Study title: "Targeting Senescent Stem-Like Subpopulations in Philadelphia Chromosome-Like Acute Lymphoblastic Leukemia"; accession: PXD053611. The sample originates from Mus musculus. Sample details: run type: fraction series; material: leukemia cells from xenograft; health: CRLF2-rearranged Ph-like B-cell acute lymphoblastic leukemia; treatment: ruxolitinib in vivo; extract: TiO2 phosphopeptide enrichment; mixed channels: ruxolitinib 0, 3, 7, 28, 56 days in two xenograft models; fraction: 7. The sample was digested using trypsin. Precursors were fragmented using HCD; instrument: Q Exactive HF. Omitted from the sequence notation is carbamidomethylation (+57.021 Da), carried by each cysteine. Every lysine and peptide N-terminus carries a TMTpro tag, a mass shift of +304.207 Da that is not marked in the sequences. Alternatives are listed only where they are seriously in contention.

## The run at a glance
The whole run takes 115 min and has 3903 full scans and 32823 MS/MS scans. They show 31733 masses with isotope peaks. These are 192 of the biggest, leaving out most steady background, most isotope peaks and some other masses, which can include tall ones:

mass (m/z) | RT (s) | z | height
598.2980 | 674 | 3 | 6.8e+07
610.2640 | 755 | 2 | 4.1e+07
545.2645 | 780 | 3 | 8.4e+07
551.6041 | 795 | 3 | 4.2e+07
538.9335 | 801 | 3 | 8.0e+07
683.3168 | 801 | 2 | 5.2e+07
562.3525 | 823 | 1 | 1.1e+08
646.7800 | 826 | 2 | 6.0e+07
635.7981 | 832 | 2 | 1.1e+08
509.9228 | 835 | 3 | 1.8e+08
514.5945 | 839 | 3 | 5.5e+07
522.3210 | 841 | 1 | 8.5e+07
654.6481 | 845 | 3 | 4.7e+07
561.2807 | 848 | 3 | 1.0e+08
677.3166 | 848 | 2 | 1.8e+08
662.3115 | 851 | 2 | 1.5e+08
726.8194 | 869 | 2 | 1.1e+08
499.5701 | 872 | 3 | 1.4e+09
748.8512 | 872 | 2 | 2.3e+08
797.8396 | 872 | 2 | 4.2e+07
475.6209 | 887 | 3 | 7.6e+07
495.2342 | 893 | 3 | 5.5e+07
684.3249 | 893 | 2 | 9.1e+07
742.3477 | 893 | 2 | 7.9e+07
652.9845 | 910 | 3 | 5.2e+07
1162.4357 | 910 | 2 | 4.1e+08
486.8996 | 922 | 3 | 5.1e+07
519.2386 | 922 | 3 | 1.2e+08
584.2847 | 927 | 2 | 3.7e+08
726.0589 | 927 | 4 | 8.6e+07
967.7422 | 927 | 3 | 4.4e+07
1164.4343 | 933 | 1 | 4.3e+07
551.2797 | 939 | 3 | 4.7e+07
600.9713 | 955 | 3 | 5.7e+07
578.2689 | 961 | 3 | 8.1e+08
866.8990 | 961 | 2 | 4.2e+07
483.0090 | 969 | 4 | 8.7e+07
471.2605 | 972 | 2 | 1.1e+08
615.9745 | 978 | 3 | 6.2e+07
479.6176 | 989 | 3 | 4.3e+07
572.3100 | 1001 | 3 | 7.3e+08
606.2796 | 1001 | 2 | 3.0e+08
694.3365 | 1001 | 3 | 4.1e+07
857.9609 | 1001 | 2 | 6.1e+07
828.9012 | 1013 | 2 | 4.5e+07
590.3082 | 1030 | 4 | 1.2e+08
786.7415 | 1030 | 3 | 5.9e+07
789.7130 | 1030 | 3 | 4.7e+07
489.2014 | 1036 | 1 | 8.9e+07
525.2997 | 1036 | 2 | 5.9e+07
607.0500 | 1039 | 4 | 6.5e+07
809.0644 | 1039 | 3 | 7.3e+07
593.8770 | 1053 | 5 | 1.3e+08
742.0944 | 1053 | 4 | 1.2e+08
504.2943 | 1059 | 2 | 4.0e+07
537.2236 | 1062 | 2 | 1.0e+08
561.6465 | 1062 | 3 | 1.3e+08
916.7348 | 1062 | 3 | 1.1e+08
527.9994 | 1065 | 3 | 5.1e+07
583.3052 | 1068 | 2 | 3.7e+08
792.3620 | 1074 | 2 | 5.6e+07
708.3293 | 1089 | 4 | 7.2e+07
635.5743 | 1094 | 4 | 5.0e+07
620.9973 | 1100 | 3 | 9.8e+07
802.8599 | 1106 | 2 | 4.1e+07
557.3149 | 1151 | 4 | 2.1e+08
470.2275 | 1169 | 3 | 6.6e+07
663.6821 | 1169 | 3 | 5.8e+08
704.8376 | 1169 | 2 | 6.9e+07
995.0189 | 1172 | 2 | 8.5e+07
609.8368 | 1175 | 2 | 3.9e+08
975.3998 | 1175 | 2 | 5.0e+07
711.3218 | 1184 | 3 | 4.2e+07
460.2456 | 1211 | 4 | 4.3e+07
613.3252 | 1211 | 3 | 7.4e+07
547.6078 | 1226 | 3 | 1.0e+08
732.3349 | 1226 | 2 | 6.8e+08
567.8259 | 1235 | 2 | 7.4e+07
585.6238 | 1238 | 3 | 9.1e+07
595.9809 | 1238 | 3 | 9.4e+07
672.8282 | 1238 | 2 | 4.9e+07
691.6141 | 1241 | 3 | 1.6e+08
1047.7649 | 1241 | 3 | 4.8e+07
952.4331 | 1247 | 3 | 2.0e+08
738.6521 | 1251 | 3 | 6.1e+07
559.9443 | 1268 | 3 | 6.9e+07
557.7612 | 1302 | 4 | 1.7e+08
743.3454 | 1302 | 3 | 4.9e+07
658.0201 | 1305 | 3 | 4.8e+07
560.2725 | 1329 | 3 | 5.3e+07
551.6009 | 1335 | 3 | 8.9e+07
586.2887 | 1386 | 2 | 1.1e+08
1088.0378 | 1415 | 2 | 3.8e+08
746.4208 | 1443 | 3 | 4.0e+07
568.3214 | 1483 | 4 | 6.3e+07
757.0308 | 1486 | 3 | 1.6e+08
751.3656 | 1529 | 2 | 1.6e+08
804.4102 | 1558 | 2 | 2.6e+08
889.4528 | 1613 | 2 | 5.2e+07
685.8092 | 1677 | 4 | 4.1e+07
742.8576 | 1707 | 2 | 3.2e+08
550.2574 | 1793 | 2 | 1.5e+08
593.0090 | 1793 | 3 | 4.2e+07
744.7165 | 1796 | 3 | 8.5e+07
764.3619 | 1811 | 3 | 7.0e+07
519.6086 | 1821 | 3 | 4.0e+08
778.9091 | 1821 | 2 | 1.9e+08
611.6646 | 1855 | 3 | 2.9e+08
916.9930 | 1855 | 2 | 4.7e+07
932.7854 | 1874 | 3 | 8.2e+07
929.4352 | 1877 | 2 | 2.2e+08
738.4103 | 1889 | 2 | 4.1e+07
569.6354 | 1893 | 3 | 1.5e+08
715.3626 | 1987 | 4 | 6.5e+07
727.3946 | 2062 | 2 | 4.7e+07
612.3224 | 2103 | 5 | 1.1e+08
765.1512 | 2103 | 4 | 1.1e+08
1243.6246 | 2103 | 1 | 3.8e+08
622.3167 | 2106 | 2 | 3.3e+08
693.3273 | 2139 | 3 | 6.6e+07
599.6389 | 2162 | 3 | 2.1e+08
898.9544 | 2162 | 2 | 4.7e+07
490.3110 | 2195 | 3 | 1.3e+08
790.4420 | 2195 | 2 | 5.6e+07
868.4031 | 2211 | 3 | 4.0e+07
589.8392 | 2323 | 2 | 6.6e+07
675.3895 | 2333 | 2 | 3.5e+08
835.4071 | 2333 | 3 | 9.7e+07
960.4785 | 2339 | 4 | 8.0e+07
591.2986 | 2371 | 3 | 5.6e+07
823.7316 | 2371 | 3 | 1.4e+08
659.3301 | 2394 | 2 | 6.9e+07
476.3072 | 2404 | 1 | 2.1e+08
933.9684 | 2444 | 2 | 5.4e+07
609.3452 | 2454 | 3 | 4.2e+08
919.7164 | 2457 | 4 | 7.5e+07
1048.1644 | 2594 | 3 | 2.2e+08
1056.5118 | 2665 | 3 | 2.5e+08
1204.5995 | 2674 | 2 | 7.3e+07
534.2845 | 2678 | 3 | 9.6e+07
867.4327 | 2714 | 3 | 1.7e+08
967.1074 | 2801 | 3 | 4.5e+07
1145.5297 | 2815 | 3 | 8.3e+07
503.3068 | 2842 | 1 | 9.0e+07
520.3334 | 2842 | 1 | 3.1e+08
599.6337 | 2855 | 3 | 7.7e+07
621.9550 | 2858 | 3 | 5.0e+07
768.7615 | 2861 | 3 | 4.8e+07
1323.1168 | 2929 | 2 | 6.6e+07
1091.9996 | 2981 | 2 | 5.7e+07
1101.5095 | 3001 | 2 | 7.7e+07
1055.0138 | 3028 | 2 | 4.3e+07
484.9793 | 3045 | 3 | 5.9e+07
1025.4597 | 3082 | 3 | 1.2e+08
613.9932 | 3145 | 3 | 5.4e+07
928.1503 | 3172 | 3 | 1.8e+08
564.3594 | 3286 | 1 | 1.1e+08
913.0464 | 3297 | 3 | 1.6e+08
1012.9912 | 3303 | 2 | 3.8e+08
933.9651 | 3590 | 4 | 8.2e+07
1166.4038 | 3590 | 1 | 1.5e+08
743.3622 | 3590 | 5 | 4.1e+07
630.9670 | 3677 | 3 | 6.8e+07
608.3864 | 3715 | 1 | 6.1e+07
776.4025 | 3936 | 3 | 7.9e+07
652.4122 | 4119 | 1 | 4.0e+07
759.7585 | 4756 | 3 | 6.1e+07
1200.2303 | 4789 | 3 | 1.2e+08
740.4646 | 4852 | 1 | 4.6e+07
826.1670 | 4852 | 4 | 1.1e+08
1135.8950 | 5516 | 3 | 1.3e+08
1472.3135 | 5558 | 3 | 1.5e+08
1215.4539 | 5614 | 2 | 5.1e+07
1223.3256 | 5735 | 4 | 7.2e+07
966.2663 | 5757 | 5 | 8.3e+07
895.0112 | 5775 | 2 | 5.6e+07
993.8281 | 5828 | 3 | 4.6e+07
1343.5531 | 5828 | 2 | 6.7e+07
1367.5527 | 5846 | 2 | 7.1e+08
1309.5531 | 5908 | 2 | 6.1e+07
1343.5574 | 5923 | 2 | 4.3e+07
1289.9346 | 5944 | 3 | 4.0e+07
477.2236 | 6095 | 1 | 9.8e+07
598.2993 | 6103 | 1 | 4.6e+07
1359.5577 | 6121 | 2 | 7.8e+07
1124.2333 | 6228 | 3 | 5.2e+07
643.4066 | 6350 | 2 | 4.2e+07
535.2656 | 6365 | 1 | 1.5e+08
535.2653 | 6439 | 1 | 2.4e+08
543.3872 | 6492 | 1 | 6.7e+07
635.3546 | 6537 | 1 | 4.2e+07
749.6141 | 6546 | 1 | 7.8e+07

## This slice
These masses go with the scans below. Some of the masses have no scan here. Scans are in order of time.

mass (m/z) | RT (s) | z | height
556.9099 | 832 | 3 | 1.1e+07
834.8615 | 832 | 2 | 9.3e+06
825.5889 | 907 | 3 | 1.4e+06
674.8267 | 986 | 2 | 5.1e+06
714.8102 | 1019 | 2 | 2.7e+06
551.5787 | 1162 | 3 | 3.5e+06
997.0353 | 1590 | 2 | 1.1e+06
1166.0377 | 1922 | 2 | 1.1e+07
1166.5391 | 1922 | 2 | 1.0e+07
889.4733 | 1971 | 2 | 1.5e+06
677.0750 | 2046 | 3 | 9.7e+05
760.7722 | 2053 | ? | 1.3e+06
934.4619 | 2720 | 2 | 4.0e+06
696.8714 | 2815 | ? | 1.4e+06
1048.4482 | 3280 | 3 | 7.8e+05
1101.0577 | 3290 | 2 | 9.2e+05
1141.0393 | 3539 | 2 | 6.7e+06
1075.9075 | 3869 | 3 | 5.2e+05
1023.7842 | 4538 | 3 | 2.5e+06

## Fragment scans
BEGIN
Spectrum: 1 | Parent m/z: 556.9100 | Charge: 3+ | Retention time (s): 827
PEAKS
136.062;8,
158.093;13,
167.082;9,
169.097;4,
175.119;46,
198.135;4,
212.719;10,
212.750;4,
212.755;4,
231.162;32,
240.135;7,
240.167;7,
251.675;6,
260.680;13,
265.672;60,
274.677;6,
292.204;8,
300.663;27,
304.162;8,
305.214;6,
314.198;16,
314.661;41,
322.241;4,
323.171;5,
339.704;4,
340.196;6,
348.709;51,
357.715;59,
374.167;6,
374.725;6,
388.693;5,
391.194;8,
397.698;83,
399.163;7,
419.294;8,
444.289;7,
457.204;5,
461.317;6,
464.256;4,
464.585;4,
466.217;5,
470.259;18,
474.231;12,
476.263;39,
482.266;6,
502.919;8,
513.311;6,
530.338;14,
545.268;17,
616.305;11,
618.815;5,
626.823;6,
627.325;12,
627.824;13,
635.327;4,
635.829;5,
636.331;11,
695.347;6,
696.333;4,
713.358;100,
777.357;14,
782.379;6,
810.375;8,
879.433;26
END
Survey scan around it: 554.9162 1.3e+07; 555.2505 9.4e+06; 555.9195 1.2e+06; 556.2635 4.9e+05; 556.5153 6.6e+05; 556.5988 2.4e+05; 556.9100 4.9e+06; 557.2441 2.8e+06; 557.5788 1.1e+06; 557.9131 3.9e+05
Ion assignments:
y1 +R: 175.119
y2 +E: 304.162
y3 +S: 391.194
y7: 777.357
b1 +R: 461.317
b1^2: 231.162
b2^2 +S(+79.97): 314.661
y1-NH3: 158.093
y3-NH3: 374.167
y4-CH4SO: 474.231
y5-CH4SO: 545.268
y6-CH4SO: 616.305
y7-CH4SO: 713.358
b2-H3PO4: 530.338
b2-H3PO4^2: 265.672
b3-H3PO4^2: 314.198
b4-H3PO4^2: 397.698
internal PAA: 240.135
cleaved tag: 305.214
Likeliest peptide: RS(+79.97)PS(+79.97)PAAM(+15.99)SER
Estimated probability: 99%
Runners-up: -

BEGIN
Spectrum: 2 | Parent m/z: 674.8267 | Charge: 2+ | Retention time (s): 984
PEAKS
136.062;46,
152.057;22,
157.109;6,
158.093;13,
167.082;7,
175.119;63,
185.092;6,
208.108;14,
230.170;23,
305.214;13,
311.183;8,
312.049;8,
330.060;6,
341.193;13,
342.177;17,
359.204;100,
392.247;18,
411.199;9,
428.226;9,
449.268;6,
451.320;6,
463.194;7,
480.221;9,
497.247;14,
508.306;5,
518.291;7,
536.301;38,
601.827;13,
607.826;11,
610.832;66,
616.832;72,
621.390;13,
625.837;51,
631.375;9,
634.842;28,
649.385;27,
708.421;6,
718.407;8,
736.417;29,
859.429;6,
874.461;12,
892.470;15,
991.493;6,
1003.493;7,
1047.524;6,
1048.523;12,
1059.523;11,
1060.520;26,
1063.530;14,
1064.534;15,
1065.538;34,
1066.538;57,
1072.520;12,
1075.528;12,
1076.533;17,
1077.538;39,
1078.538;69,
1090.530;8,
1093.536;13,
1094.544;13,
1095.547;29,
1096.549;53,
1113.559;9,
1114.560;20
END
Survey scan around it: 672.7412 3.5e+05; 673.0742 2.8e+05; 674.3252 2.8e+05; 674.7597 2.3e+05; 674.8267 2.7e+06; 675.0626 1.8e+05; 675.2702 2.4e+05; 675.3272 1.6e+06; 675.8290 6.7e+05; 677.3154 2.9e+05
Ion assignments:
y1 +R: 175.119
y3 +PS: 359.204
b1 +S: 392.247
b2 +G: 449.268
b3 +S: 536.301
b4 +I: 649.385
b5 +S: 736.417
y1-H2O: 157.109
y1-NH3: 158.093
y3-H2O: 341.193
y3-NH3: 342.177
y4-H3PO4: 428.226
y9-H3PO4: 859.429
b3-H2O: 518.291
b4-H2O: 631.375
b5-H2O: 718.407
b7-H3PO4: 892.470
a3: 508.306
a4: 621.390
a5: 708.421
parent-H3PO4^2: 625.837
cleaved tag: 305.214
Likeliest peptide: SGSISSS(+79.97)PSR
Estimated probability: 95%
Runners-up: -

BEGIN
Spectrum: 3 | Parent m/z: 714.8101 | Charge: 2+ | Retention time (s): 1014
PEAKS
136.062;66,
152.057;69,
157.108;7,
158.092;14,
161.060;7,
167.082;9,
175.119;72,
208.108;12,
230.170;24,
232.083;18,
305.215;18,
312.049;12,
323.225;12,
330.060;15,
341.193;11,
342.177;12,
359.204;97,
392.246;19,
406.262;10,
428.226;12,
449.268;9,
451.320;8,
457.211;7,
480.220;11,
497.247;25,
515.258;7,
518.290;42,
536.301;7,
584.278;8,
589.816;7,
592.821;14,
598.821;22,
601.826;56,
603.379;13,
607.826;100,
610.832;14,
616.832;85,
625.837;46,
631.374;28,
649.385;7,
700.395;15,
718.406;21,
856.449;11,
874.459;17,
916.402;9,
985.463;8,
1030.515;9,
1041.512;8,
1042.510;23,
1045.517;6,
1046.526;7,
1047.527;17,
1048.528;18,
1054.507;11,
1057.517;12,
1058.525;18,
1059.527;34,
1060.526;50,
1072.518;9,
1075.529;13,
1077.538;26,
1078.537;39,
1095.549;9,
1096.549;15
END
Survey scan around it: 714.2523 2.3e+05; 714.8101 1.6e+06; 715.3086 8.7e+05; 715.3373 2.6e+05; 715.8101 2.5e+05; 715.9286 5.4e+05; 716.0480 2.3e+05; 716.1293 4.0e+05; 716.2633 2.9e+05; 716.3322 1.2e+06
Against scan 2, the neutral mass is about 79.97 Da heavier. Shared peaks include that scan's b1, b2, b3, b4, y1 and y3.
Ion assignments:
y1 +R: 175.119
y3 +PS: 359.204
b1 +S: 392.246
b2 +G: 449.268
b3 +S: 536.301
b4 +I: 649.385
y1-H2O: 157.108
y1-NH3: 158.092
y3-H2O: 341.193
y3-NH3: 342.177
y4-H3PO4: 428.226
y5-H3PO4: 515.258
b3-H2O: 518.290
b4-H2O: 631.374
b5-H3PO4: 718.406
cleaved tag: 305.215
Likeliest peptide: SGSIS(+79.97)SS(+79.97)PSR
Estimated probability: 90%
Runners-up: -

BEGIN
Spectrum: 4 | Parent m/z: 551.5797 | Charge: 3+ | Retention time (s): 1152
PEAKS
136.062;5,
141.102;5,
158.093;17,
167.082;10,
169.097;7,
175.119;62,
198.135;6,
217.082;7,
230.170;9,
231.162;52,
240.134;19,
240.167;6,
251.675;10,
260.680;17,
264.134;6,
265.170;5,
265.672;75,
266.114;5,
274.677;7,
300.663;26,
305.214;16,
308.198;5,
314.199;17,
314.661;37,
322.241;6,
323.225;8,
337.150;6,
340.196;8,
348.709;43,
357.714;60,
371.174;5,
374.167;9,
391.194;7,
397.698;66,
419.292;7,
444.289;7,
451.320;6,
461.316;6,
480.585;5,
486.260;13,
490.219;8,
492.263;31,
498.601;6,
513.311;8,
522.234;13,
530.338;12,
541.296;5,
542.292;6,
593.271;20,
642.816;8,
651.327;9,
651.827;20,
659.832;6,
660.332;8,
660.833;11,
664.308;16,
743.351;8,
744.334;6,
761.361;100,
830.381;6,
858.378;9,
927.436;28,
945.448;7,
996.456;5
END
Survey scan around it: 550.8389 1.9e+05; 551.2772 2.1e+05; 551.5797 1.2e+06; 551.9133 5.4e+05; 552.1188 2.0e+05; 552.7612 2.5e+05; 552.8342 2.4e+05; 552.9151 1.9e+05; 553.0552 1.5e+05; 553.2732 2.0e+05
Compared with scan 1, this peptide measures about 15.99 Da lighter. The peaks in common include that scan's b1, b1^2, b2^2, y1 and y3. Shifted by that mass: scan 1's y7 to 761.361.
Ion assignments:
y1 +R: 175.119
y3 +SE: 391.194
y4 +M: 522.234
y5 +A: 593.271
y6 +A: 664.308
y7 +P: 761.361
b1 +R: 461.316
b1^2: 231.162
b2^2 +S(+79.97): 314.661
y1-NH3: 158.093
y3-NH3: 374.167
y7-H2O: 743.351
y7-NH3: 744.334
y8-H3PO4: 830.381
y9-H3PO4: 927.436
b2-H3PO4: 530.338
b2-H3PO4^2: 265.672
b3-H3PO4^2: 314.199
b4-H3PO4^2: 397.698
internal PA-CO: 141.102
internal PA: 169.097
internal SE: 217.082
internal PAA: 240.134
internal PAAM: 371.174
cleaved tag: 305.214
Likeliest peptide: RS(+79.97)PS(+79.97)PAAMSER
Estimated probability: 99%
Runners-up: -

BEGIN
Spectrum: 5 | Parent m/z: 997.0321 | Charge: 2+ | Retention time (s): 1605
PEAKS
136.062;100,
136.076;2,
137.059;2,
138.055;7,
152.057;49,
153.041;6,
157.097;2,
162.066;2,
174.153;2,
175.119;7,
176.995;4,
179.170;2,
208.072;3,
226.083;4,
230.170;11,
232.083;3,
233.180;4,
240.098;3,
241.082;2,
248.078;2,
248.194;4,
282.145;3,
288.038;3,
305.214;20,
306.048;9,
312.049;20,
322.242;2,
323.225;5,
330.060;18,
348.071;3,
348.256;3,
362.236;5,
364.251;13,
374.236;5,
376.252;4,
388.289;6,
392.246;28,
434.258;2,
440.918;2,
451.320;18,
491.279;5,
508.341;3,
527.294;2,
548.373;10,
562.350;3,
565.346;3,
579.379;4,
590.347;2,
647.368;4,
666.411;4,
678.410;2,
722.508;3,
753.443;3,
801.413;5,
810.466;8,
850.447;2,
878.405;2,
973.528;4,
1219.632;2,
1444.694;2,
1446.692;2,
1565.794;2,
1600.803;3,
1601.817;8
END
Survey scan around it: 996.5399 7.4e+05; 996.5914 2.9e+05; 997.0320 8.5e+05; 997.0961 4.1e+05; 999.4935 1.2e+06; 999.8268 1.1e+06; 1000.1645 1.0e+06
Ion assignments:
y1 +K: 451.320
y2 +G: 508.341
y3 +A: 579.379
y4 +S: 666.411
y5 +S: 753.443
y3-NH3: 562.350
cleaved tag: 305.214
Likeliest peptide: S(+79.97)S(+79.97)PKASSAGK via the M+1 peak
Estimated probability: 30%
Runners-up: SS(+79.97)PKAS(+79.97)SAGK via the M+1 peak (confidence 20%); anything else (confidence 50%)

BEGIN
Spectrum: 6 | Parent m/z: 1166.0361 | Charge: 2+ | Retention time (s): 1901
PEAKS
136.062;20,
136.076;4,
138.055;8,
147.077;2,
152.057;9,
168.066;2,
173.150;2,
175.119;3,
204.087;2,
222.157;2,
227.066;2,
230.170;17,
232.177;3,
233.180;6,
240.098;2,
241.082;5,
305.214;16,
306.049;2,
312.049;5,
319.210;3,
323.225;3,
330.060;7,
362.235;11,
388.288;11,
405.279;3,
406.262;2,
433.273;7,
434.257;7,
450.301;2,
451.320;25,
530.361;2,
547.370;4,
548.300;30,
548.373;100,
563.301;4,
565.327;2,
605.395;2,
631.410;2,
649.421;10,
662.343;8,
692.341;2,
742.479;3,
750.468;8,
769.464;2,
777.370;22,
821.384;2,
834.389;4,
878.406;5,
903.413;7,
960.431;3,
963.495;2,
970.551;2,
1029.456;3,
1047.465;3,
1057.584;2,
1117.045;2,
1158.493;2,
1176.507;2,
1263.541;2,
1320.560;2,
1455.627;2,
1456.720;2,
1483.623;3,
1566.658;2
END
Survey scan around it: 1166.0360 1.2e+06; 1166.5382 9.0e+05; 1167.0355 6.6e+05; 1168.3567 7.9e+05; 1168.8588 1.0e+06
Ion assignments:
y1 +K: 451.320
y2 +P: 548.373
y3 +T: 649.421
y4 +T: 750.468
y6 +GY: 970.551
y7 +S: 1057.584
b1 +G: 362.235
b2 +A: 433.273
b3 +D: 548.300
b4 +N: 662.343
b5 +D: 777.370
b6 +G: 834.389
y2-H2O: 530.361
y3-H2O: 631.410
y12-H3PO4: 1456.720
b7-H3PO4: 903.413
b8-H3PO4: 960.431
b9-H3PO4: 1047.465
b10-H3PO4: 1176.507
b11-H3PO4: 1263.541
b12-H3PO4: 1320.560
b13-H3PO4: 1483.623
a2: 405.279
parent-H3PO4^2: 1117.045
Imm-Y: 136.076
cleaved tag: 305.214
Likeliest peptide: GADNDGS(+79.97)GSESGYTTPK
Estimated probability: 75%
Runners-up: GADNDGSGS(+79.97)ESGYTTPK (confidence 20%)

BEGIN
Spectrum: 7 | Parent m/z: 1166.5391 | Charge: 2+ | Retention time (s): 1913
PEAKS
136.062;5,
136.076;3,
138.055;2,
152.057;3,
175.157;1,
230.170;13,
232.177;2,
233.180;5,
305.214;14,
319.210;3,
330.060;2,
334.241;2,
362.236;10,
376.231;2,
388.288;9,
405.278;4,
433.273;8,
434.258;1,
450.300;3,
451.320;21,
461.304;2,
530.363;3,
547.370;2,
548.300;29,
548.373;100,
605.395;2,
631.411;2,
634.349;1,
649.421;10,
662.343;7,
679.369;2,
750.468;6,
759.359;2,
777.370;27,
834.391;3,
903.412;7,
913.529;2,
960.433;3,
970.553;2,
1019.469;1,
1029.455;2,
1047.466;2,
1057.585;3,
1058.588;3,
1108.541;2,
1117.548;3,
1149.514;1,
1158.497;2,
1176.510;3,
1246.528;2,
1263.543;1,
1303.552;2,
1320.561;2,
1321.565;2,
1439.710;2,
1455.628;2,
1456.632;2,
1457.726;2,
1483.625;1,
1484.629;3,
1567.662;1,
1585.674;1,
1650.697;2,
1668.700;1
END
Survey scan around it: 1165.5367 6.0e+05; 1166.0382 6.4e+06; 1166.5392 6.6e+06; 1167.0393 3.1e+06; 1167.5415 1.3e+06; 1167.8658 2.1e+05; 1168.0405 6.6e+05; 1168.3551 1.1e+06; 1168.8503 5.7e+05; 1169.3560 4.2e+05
Ion assignments:
y1 +K: 451.320
y2 +P: 548.373
y3 +T: 649.421
y4 +T: 750.468
y5 +Y: 913.529
y6 +G: 970.553
y7 +S: 1057.585
b1 +G: 362.236
b2 +A: 433.273
b3 +D: 548.300
b4 +N: 662.343
b5 +D: 777.370
b6 +G: 834.391
y2-H2O: 530.363
y3-H2O: 631.411
b5-H2O: 759.359
b7-H3PO4: 903.412
b8-H3PO4: 960.433
b9-H3PO4: 1047.466
b10-H3PO4: 1176.510
b11-H3PO4: 1263.543
b12-H3PO4: 1320.561
b13-H3PO4: 1483.625
a1: 334.241
a2: 405.278
a4: 634.349
Imm-Y: 136.076
cleaved tag: 305.214
y7 13C: 1058.588
b12-H3PO4 13C: 1321.565
b13-H3PO4 13C: 1484.629
Likeliest peptide: GADNDGS(+79.97)GSESGYTTPK via the M+1 peak
Estimated probability: 80%
Runners-up: GADNDGSGS(+79.97)ESGYTTPK via the M+1 peak (confidence 15%)

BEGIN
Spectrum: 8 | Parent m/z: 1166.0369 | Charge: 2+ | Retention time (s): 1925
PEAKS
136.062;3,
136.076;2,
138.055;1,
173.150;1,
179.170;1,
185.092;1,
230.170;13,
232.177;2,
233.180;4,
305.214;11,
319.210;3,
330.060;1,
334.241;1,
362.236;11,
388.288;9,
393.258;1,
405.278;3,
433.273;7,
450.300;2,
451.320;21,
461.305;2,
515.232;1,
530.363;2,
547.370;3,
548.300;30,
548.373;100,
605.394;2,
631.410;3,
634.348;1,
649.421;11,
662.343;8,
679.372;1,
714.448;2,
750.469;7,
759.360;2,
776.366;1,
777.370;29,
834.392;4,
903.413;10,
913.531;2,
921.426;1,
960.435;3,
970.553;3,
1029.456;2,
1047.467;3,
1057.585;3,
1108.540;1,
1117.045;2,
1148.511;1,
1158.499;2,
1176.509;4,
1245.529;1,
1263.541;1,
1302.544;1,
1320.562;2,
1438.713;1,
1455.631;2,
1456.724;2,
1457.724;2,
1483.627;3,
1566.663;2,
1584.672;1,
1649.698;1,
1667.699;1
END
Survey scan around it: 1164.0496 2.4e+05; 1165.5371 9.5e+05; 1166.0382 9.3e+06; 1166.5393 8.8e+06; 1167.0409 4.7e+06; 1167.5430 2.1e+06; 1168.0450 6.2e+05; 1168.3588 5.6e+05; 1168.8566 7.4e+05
Ion assignments:
y1 +K: 451.320
y2 +P: 548.373
y3 +T: 649.421
y4 +T: 750.469
y5 +Y: 913.531
y6 +G: 970.553
y7 +S: 1057.585
b1 +G: 362.236
b2 +A: 433.273
b3 +D: 548.300
b4 +N: 662.343
b5 +D: 777.370
b6 +G: 834.392
b7 +S: 921.426
y2-H2O: 530.363
y3-H2O: 631.410
y12-H3PO4: 1456.724
b5-H2O: 759.360
b7-H2O: 903.413
b8-H2O: 960.435
b9-H3PO4: 1047.467
b10-H3PO4: 1176.509
b11-H3PO4: 1263.541
b12-H3PO4: 1320.562
b13-H3PO4: 1483.627
b14-H3PO4: 1584.672
a1: 334.241
a2: 405.278
a4: 634.348
parent-H3PO4^2: 1117.045
Imm-Y: 136.076
cleaved tag: 305.214
y12-H3PO4 13C: 1457.724
Likeliest peptide: GADNDGSGS(+79.97)ESGYTTPK
Estimated probability: 80%
Runners-up: GADNDGS(+79.97)GSESGYTTPK (confidence 15%)

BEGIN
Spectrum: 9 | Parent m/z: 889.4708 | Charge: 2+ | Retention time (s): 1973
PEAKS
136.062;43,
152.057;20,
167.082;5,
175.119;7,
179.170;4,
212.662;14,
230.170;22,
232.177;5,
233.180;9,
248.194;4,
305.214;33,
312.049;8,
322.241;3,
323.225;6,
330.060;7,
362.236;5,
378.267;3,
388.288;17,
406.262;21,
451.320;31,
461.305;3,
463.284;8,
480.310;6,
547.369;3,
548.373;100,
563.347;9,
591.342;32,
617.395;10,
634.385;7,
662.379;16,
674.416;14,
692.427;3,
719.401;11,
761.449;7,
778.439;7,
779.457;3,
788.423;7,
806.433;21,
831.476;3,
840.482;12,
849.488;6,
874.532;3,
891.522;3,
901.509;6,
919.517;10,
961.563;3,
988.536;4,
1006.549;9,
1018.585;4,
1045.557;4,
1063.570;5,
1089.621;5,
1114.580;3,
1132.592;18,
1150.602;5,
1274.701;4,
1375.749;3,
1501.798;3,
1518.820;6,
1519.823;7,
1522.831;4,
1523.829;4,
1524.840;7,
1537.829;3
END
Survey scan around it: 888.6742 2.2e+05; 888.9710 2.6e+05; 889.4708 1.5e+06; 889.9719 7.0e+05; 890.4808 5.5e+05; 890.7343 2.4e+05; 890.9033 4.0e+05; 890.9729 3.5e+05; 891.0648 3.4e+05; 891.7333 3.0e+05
Ion assignments:
y1 +K: 451.320
y2 +P: 548.373
b1 +T: 406.262
b2 +G: 463.284
b3 +Q: 591.342
b4 +A: 662.379
b5 +G: 719.401
b6 +S: 806.433
b7 +L: 919.517
b8 +S: 1006.549
b9 +G: 1063.570
y3-H3PO4: 617.395
y4-H3PO4: 674.416
y5-H3PO4: 761.449
y6-H3PO4: 874.532
y7-H3PO4: 961.563
y8-H3PO4: 1018.585
y9-H3PO4: 1089.621
y11-H3PO4: 1274.701
b6-H2O: 788.423
b7-H2O: 901.509
b8-H2O: 988.536
b9-H2O: 1045.557
b10-H3PO4: 1132.592
a1: 378.267
a3: 563.347
a4: 634.385
a6: 778.439
a7: 891.522
parent-H3PO4^2: 840.482
cleaved tag: 305.214
Likeliest peptide: TGQAGSLSGS(+79.97)PK
Estimated probability: 99%
Runners-up: -

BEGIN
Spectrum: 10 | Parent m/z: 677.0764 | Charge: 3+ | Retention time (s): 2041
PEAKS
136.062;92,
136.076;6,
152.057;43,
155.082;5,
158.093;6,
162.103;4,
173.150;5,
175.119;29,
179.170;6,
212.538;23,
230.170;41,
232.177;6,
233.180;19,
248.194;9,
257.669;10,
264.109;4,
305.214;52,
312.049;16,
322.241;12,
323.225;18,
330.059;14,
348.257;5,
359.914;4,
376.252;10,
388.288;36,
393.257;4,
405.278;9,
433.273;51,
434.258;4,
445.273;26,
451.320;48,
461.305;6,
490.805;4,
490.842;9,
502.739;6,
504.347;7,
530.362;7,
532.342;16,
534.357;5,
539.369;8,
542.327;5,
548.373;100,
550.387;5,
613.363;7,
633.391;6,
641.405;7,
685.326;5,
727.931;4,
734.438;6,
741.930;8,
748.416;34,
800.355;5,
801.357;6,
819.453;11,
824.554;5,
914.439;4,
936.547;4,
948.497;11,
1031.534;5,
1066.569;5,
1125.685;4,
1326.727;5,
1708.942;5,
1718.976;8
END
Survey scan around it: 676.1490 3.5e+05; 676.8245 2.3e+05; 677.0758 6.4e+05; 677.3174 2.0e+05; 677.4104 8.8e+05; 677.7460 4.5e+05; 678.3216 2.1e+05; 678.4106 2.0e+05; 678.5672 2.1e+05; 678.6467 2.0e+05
Ion assignments:
y1 +K: 451.320
y2 +P: 548.373
y3^2 +K: 490.842
y6^2 +AET: 641.405
b1 +Q: 433.273
b2 +V: 532.342
b3 +T: 633.391
b4 +D: 748.416
b5 +A: 819.453
b6 +E: 948.497
y2-H2O: 530.362
b7-H2O: 1031.534
a1: 405.278
a2: 504.347
internal AETK: 734.438
cleaved tag: 305.214
Likeliest peptide: QVTDAETKPK
Estimated probability: 99%
Runners-up: -

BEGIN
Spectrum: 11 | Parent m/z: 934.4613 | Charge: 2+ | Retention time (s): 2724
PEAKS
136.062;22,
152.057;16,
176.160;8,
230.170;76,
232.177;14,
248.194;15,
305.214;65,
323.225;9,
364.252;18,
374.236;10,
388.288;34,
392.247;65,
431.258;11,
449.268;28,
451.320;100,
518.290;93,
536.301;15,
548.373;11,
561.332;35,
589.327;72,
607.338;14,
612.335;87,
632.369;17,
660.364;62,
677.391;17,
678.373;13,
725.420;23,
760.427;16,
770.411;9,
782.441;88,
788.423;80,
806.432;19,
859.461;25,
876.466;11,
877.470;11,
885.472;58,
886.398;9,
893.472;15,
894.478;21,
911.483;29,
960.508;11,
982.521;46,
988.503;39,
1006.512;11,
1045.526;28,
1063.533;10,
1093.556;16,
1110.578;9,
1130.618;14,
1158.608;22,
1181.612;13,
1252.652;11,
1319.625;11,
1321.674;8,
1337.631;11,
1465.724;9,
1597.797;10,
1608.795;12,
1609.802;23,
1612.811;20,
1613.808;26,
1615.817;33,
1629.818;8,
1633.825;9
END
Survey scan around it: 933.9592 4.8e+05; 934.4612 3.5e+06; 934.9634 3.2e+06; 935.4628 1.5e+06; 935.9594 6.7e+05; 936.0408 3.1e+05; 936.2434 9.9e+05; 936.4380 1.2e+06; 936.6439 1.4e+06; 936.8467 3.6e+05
Ion assignments:
y1 +K: 451.320
b1 +S: 392.247
b2 +G: 449.268
b5 +HSP: 770.411
b2-H2O: 431.258
a1: 364.252
cleaved tag: 305.214
Likeliest peptide: SGHSPAS(+79.97)ART(+79.97)K via the M+1 peak
Estimated probability: 55%
Runners-up: SGSHPAS(+79.97)ART(+79.97)K via the M+1 peak (confidence 15%); anything else (confidence 30%)

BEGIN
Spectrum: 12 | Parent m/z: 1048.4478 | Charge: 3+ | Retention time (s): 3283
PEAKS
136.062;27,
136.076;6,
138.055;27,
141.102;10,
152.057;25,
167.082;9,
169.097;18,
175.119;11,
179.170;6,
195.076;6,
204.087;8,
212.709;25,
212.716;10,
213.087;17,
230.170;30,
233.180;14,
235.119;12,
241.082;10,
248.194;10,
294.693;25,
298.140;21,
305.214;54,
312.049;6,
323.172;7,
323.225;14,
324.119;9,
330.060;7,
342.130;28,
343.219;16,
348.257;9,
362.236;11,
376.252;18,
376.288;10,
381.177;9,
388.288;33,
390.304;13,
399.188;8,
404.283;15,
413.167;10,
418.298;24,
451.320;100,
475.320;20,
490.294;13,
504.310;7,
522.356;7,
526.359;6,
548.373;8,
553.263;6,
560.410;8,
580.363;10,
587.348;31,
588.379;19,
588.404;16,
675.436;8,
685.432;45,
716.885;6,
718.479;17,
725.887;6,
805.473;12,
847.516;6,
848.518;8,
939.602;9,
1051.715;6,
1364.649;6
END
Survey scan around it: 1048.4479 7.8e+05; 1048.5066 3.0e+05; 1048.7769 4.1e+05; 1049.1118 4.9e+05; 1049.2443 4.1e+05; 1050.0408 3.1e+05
Ion assignments:
y1 +K: 451.320
y2 +H: 588.379
y2^2: 294.693
y3 +P: 685.432
y3^2: 343.219
b1 +I: 418.298
b2 +G: 475.320
b3 +I: 588.404
b4 +S: 675.436
b10: 1364.649
a1: 390.304
a3: 560.410
cleaved tag: 305.214
Likeliest peptide: IGISSEENDDNS(+79.97)DES(+79.97)ADSEPHK
Estimated probability: 25%
Runners-up: IGISSEENDDNSDES(+79.97)ADS(+79.97)EPHK (confidence 15%); IGISS(+79.97)EENDDNSDES(+79.97)ADSEPHK (confidence 15%); IGISS(+79.97)EENDDNS(+79.97)DESADSEPHK (confidence 15%); anything else (confidence 30%)

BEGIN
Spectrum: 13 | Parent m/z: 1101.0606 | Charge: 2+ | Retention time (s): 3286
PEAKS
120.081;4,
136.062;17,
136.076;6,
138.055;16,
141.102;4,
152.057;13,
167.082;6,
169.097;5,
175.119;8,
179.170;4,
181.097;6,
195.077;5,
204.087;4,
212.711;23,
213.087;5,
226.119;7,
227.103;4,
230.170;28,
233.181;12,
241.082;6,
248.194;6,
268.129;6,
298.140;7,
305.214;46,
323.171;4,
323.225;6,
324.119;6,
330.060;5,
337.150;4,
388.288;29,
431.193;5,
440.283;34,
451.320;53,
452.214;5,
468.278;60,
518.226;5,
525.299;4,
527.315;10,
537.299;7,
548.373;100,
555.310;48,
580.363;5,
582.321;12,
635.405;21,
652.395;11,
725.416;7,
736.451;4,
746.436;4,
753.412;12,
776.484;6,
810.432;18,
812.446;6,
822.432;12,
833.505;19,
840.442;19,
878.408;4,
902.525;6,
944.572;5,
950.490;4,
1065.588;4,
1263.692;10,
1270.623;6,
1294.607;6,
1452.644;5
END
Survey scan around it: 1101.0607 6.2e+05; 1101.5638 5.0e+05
Ion assignments:
y1 +K: 451.320
y2 +P: 548.373
y3 +S: 635.405
y4 +T: 736.451
y5 +P: 833.505
b1 +Y: 468.278
b2 +S: 555.310
b4 +PT: 753.412
b5 +S: 840.442
y6-H3PO4: 902.525
y7-H3PO4: 1065.588
y9-H3PO4: 1263.692
b2-H2O: 537.299
b5-H2O: 822.432
b9-H3PO4: 1270.623
a1: 440.283
a2: 527.315
a4: 725.416
a5: 812.446
Imm-Y: 136.076
cleaved tag: 305.214
Likeliest peptide: YSPTSPTYS(+79.97)PTSPK
Estimated probability: 98%
Runners-up: -

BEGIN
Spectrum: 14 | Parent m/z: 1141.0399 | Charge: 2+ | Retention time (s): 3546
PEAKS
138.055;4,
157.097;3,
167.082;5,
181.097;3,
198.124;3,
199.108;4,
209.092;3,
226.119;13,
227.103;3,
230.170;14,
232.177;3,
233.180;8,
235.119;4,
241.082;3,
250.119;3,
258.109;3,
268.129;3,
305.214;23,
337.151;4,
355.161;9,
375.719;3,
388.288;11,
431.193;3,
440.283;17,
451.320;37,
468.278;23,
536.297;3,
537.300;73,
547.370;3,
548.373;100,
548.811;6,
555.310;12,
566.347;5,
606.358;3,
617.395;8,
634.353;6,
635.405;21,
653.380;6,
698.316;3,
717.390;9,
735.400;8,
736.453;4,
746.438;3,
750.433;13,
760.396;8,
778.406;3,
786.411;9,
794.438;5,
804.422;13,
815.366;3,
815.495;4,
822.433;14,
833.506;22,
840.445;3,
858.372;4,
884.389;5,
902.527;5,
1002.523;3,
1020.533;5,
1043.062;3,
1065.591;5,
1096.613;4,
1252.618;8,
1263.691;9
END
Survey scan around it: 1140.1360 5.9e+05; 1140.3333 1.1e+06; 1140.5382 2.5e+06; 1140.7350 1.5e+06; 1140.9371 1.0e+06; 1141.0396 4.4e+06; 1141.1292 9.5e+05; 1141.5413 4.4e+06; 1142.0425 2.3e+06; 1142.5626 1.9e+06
Compared with scan 13, the neutral mass is about 79.96 Da heavier. The peaks in common include scan 13's b1, y1, y2, y3, y4 and y5.
Ion assignments:
y1 +K: 451.320
y2 +P: 548.373
y3 +S: 635.405
y4 +T: 736.453
y5 +P: 833.506
b1 +Y: 468.278
y3-H2O: 617.395
y5-H2O: 815.495
y6-H3PO4: 902.527
y7-H3PO4: 1065.591
y9-H3PO4: 1263.691
b2-H3PO4: 537.300
b3-H3PO4: 634.353
b4-H3PO4: 735.400
b4-H2O: 815.366
b5-H3PO4: 822.433
b7-H3PO4: 1020.533
a1: 440.283
internal PT-H2O: 181.097
internal PT: 199.108
cleaved tag: 305.214
Likeliest peptide: YS(+79.97)PTSPTYS(+79.97)PTSPK
Estimated probability: 50%
Runners-up: YSPTS(+79.97)PTYS(+79.97)PTSPK (confidence 35%); YSPT(+79.97)SPTYS(+79.97)PTSPK (confidence 10%)

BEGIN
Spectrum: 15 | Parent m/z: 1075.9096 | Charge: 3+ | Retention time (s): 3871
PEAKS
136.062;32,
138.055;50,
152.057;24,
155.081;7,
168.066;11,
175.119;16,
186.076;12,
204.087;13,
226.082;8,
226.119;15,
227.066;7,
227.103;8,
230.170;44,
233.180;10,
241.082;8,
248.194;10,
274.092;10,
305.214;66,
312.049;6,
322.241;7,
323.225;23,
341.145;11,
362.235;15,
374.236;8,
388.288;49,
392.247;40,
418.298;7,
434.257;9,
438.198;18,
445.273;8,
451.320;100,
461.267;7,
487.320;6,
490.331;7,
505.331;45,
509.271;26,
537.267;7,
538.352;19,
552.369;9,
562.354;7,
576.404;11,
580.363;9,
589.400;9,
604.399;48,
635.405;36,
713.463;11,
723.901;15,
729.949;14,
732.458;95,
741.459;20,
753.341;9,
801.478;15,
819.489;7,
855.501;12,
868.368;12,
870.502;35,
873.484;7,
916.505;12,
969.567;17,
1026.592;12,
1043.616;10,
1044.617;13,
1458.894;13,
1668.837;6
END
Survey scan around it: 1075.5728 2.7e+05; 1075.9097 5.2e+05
Ion assignments:
y1 +K: 451.320
y2 +S: 538.352
y3 +P: 635.405
y4 +P: 732.458
b1 +S: 392.247
b2 +L: 505.331
b3 +V: 604.399
b4 +H: 741.459
b5 +E: 870.502
b6 +V: 969.567
b7 +G: 1026.592
b8 +K: 1458.894
b8^2: 729.949
y5-H3PO4: 801.478
y6-H3PO4: 916.505
y13-H3PO4: 1668.837
b2-H2O: 487.320
a3: 576.404
a4: 713.463
internal PQ: 226.119
internal PQD: 341.145
internal PPQD: 438.198
internal GK: 490.331
internal PPQDV: 537.267
internal VGK: 589.400
cleaved tag: 305.214
Likeliest peptide: SLVHEVGKPPQDVTDDS(+79.97)PPSK via the M+1 peak
Estimated probability: 85%
Runners-up: SLVHEVGKPPQDVT(+79.97)DDSPPSK via the M+1 peak (confidence 10%)

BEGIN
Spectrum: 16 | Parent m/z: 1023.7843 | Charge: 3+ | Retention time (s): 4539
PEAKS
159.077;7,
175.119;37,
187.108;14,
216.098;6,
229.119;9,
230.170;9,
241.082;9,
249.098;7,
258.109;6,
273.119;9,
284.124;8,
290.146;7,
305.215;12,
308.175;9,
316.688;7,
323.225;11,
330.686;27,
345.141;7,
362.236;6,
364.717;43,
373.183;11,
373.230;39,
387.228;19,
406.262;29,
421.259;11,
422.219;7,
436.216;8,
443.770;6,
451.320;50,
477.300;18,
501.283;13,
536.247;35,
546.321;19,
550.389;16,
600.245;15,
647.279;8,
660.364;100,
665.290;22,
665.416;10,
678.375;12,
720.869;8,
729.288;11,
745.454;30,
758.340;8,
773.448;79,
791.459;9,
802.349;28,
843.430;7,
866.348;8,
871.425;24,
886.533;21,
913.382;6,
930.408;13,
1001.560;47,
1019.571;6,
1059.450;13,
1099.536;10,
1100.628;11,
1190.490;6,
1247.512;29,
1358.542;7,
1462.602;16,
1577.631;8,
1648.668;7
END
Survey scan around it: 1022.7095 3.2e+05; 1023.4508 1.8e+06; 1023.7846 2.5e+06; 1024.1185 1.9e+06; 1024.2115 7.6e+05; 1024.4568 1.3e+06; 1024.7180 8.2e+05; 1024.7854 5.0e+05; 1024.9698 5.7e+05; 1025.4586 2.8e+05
Ion assignments:
y1 +R: 175.119
y2 +D: 290.146
y4 +YM(+15.99): 600.245
y5 +E: 729.288
y6 +H: 866.348
b1 +T: 406.262
b2 +A: 477.300
b4 +S(+79.97)N: 758.340
b5 +I: 871.425
b7 +ID: 1099.536
y2-NH3: 273.119
y3-CH4SO: 373.183
y4-CH4SO: 536.247
y5-CH4SO: 665.290
y6-CH4SO: 802.349
y7-CH4SO: 930.408
y8-CH4SO: 1059.450
y9-CH4SO: 1190.490
y10-CH4SO: 1247.512
y12-CH4SO: 1462.602
y13-CH4SO: 1577.631
y14-CH4SO: 1648.668
b3-H3PO4: 546.321
b4-H3PO4: 660.364
b5-H3PO4: 773.448
b6-H3PO4: 886.533
b7-H3PO4: 1001.560
b8-H3PO4: 1100.628
a5: 843.430
internal SA: 159.077
internal VS: 187.108
internal SQ: 216.098
internal ID: 229.119
internal EQ: 258.109
internal SAAD: 345.141
cleaved tag: 305.215
Likeliest peptide: TAS(+79.97)NIIDVSAADSQGMEQHEYM(+15.99)DR via the M+1 peak
Estimated probability: 98%
Runners-up: -

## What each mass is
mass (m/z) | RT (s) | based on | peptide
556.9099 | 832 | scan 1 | RS(+79.97)PS(+79.97)PAAM(+15.99)SER
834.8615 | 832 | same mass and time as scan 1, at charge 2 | RS(+79.97)PS(+79.97)PAAM(+15.99)SER
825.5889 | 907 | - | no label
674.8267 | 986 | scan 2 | SGSISSS(+79.97)PSR
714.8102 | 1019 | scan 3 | SGSIS(+79.97)SS(+79.97)PSR
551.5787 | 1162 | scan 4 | RS(+79.97)PS(+79.97)PAAMSER
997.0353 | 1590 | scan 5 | S(+79.97)S(+79.97)PKASSAGK via the M+1 peak (only a guess)
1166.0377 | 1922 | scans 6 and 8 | GADNDGSGS(+79.97)ESGYTTPK (site uncertain)
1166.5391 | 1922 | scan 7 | GADNDGS(+79.97)GSESGYTTPK via the M+1 peak (site uncertain)
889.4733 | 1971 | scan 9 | TGQAGSLSGS(+79.97)PK
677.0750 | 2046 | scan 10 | QVTDAETKPK
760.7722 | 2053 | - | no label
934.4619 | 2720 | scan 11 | SGHSPAS(+79.97)ART(+79.97)K via the M+1 peak (uncertain)
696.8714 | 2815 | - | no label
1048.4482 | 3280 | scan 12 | IGISSEENDDNS(+79.97)DES(+79.97)ADSEPHK (only a guess)
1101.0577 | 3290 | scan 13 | YSPTSPTYS(+79.97)PTSPK
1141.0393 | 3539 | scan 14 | YS(+79.97)PTSPTYS(+79.97)PTSPK (site uncertain)
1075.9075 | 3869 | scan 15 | SLVHEVGKPPQDVTDDS(+79.97)PPSK via the M+1 peak (site uncertain)
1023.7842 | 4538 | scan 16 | TAS(+79.97)NIIDVSAADSQGMEQHEYM(+15.99)DR via the M+1 peak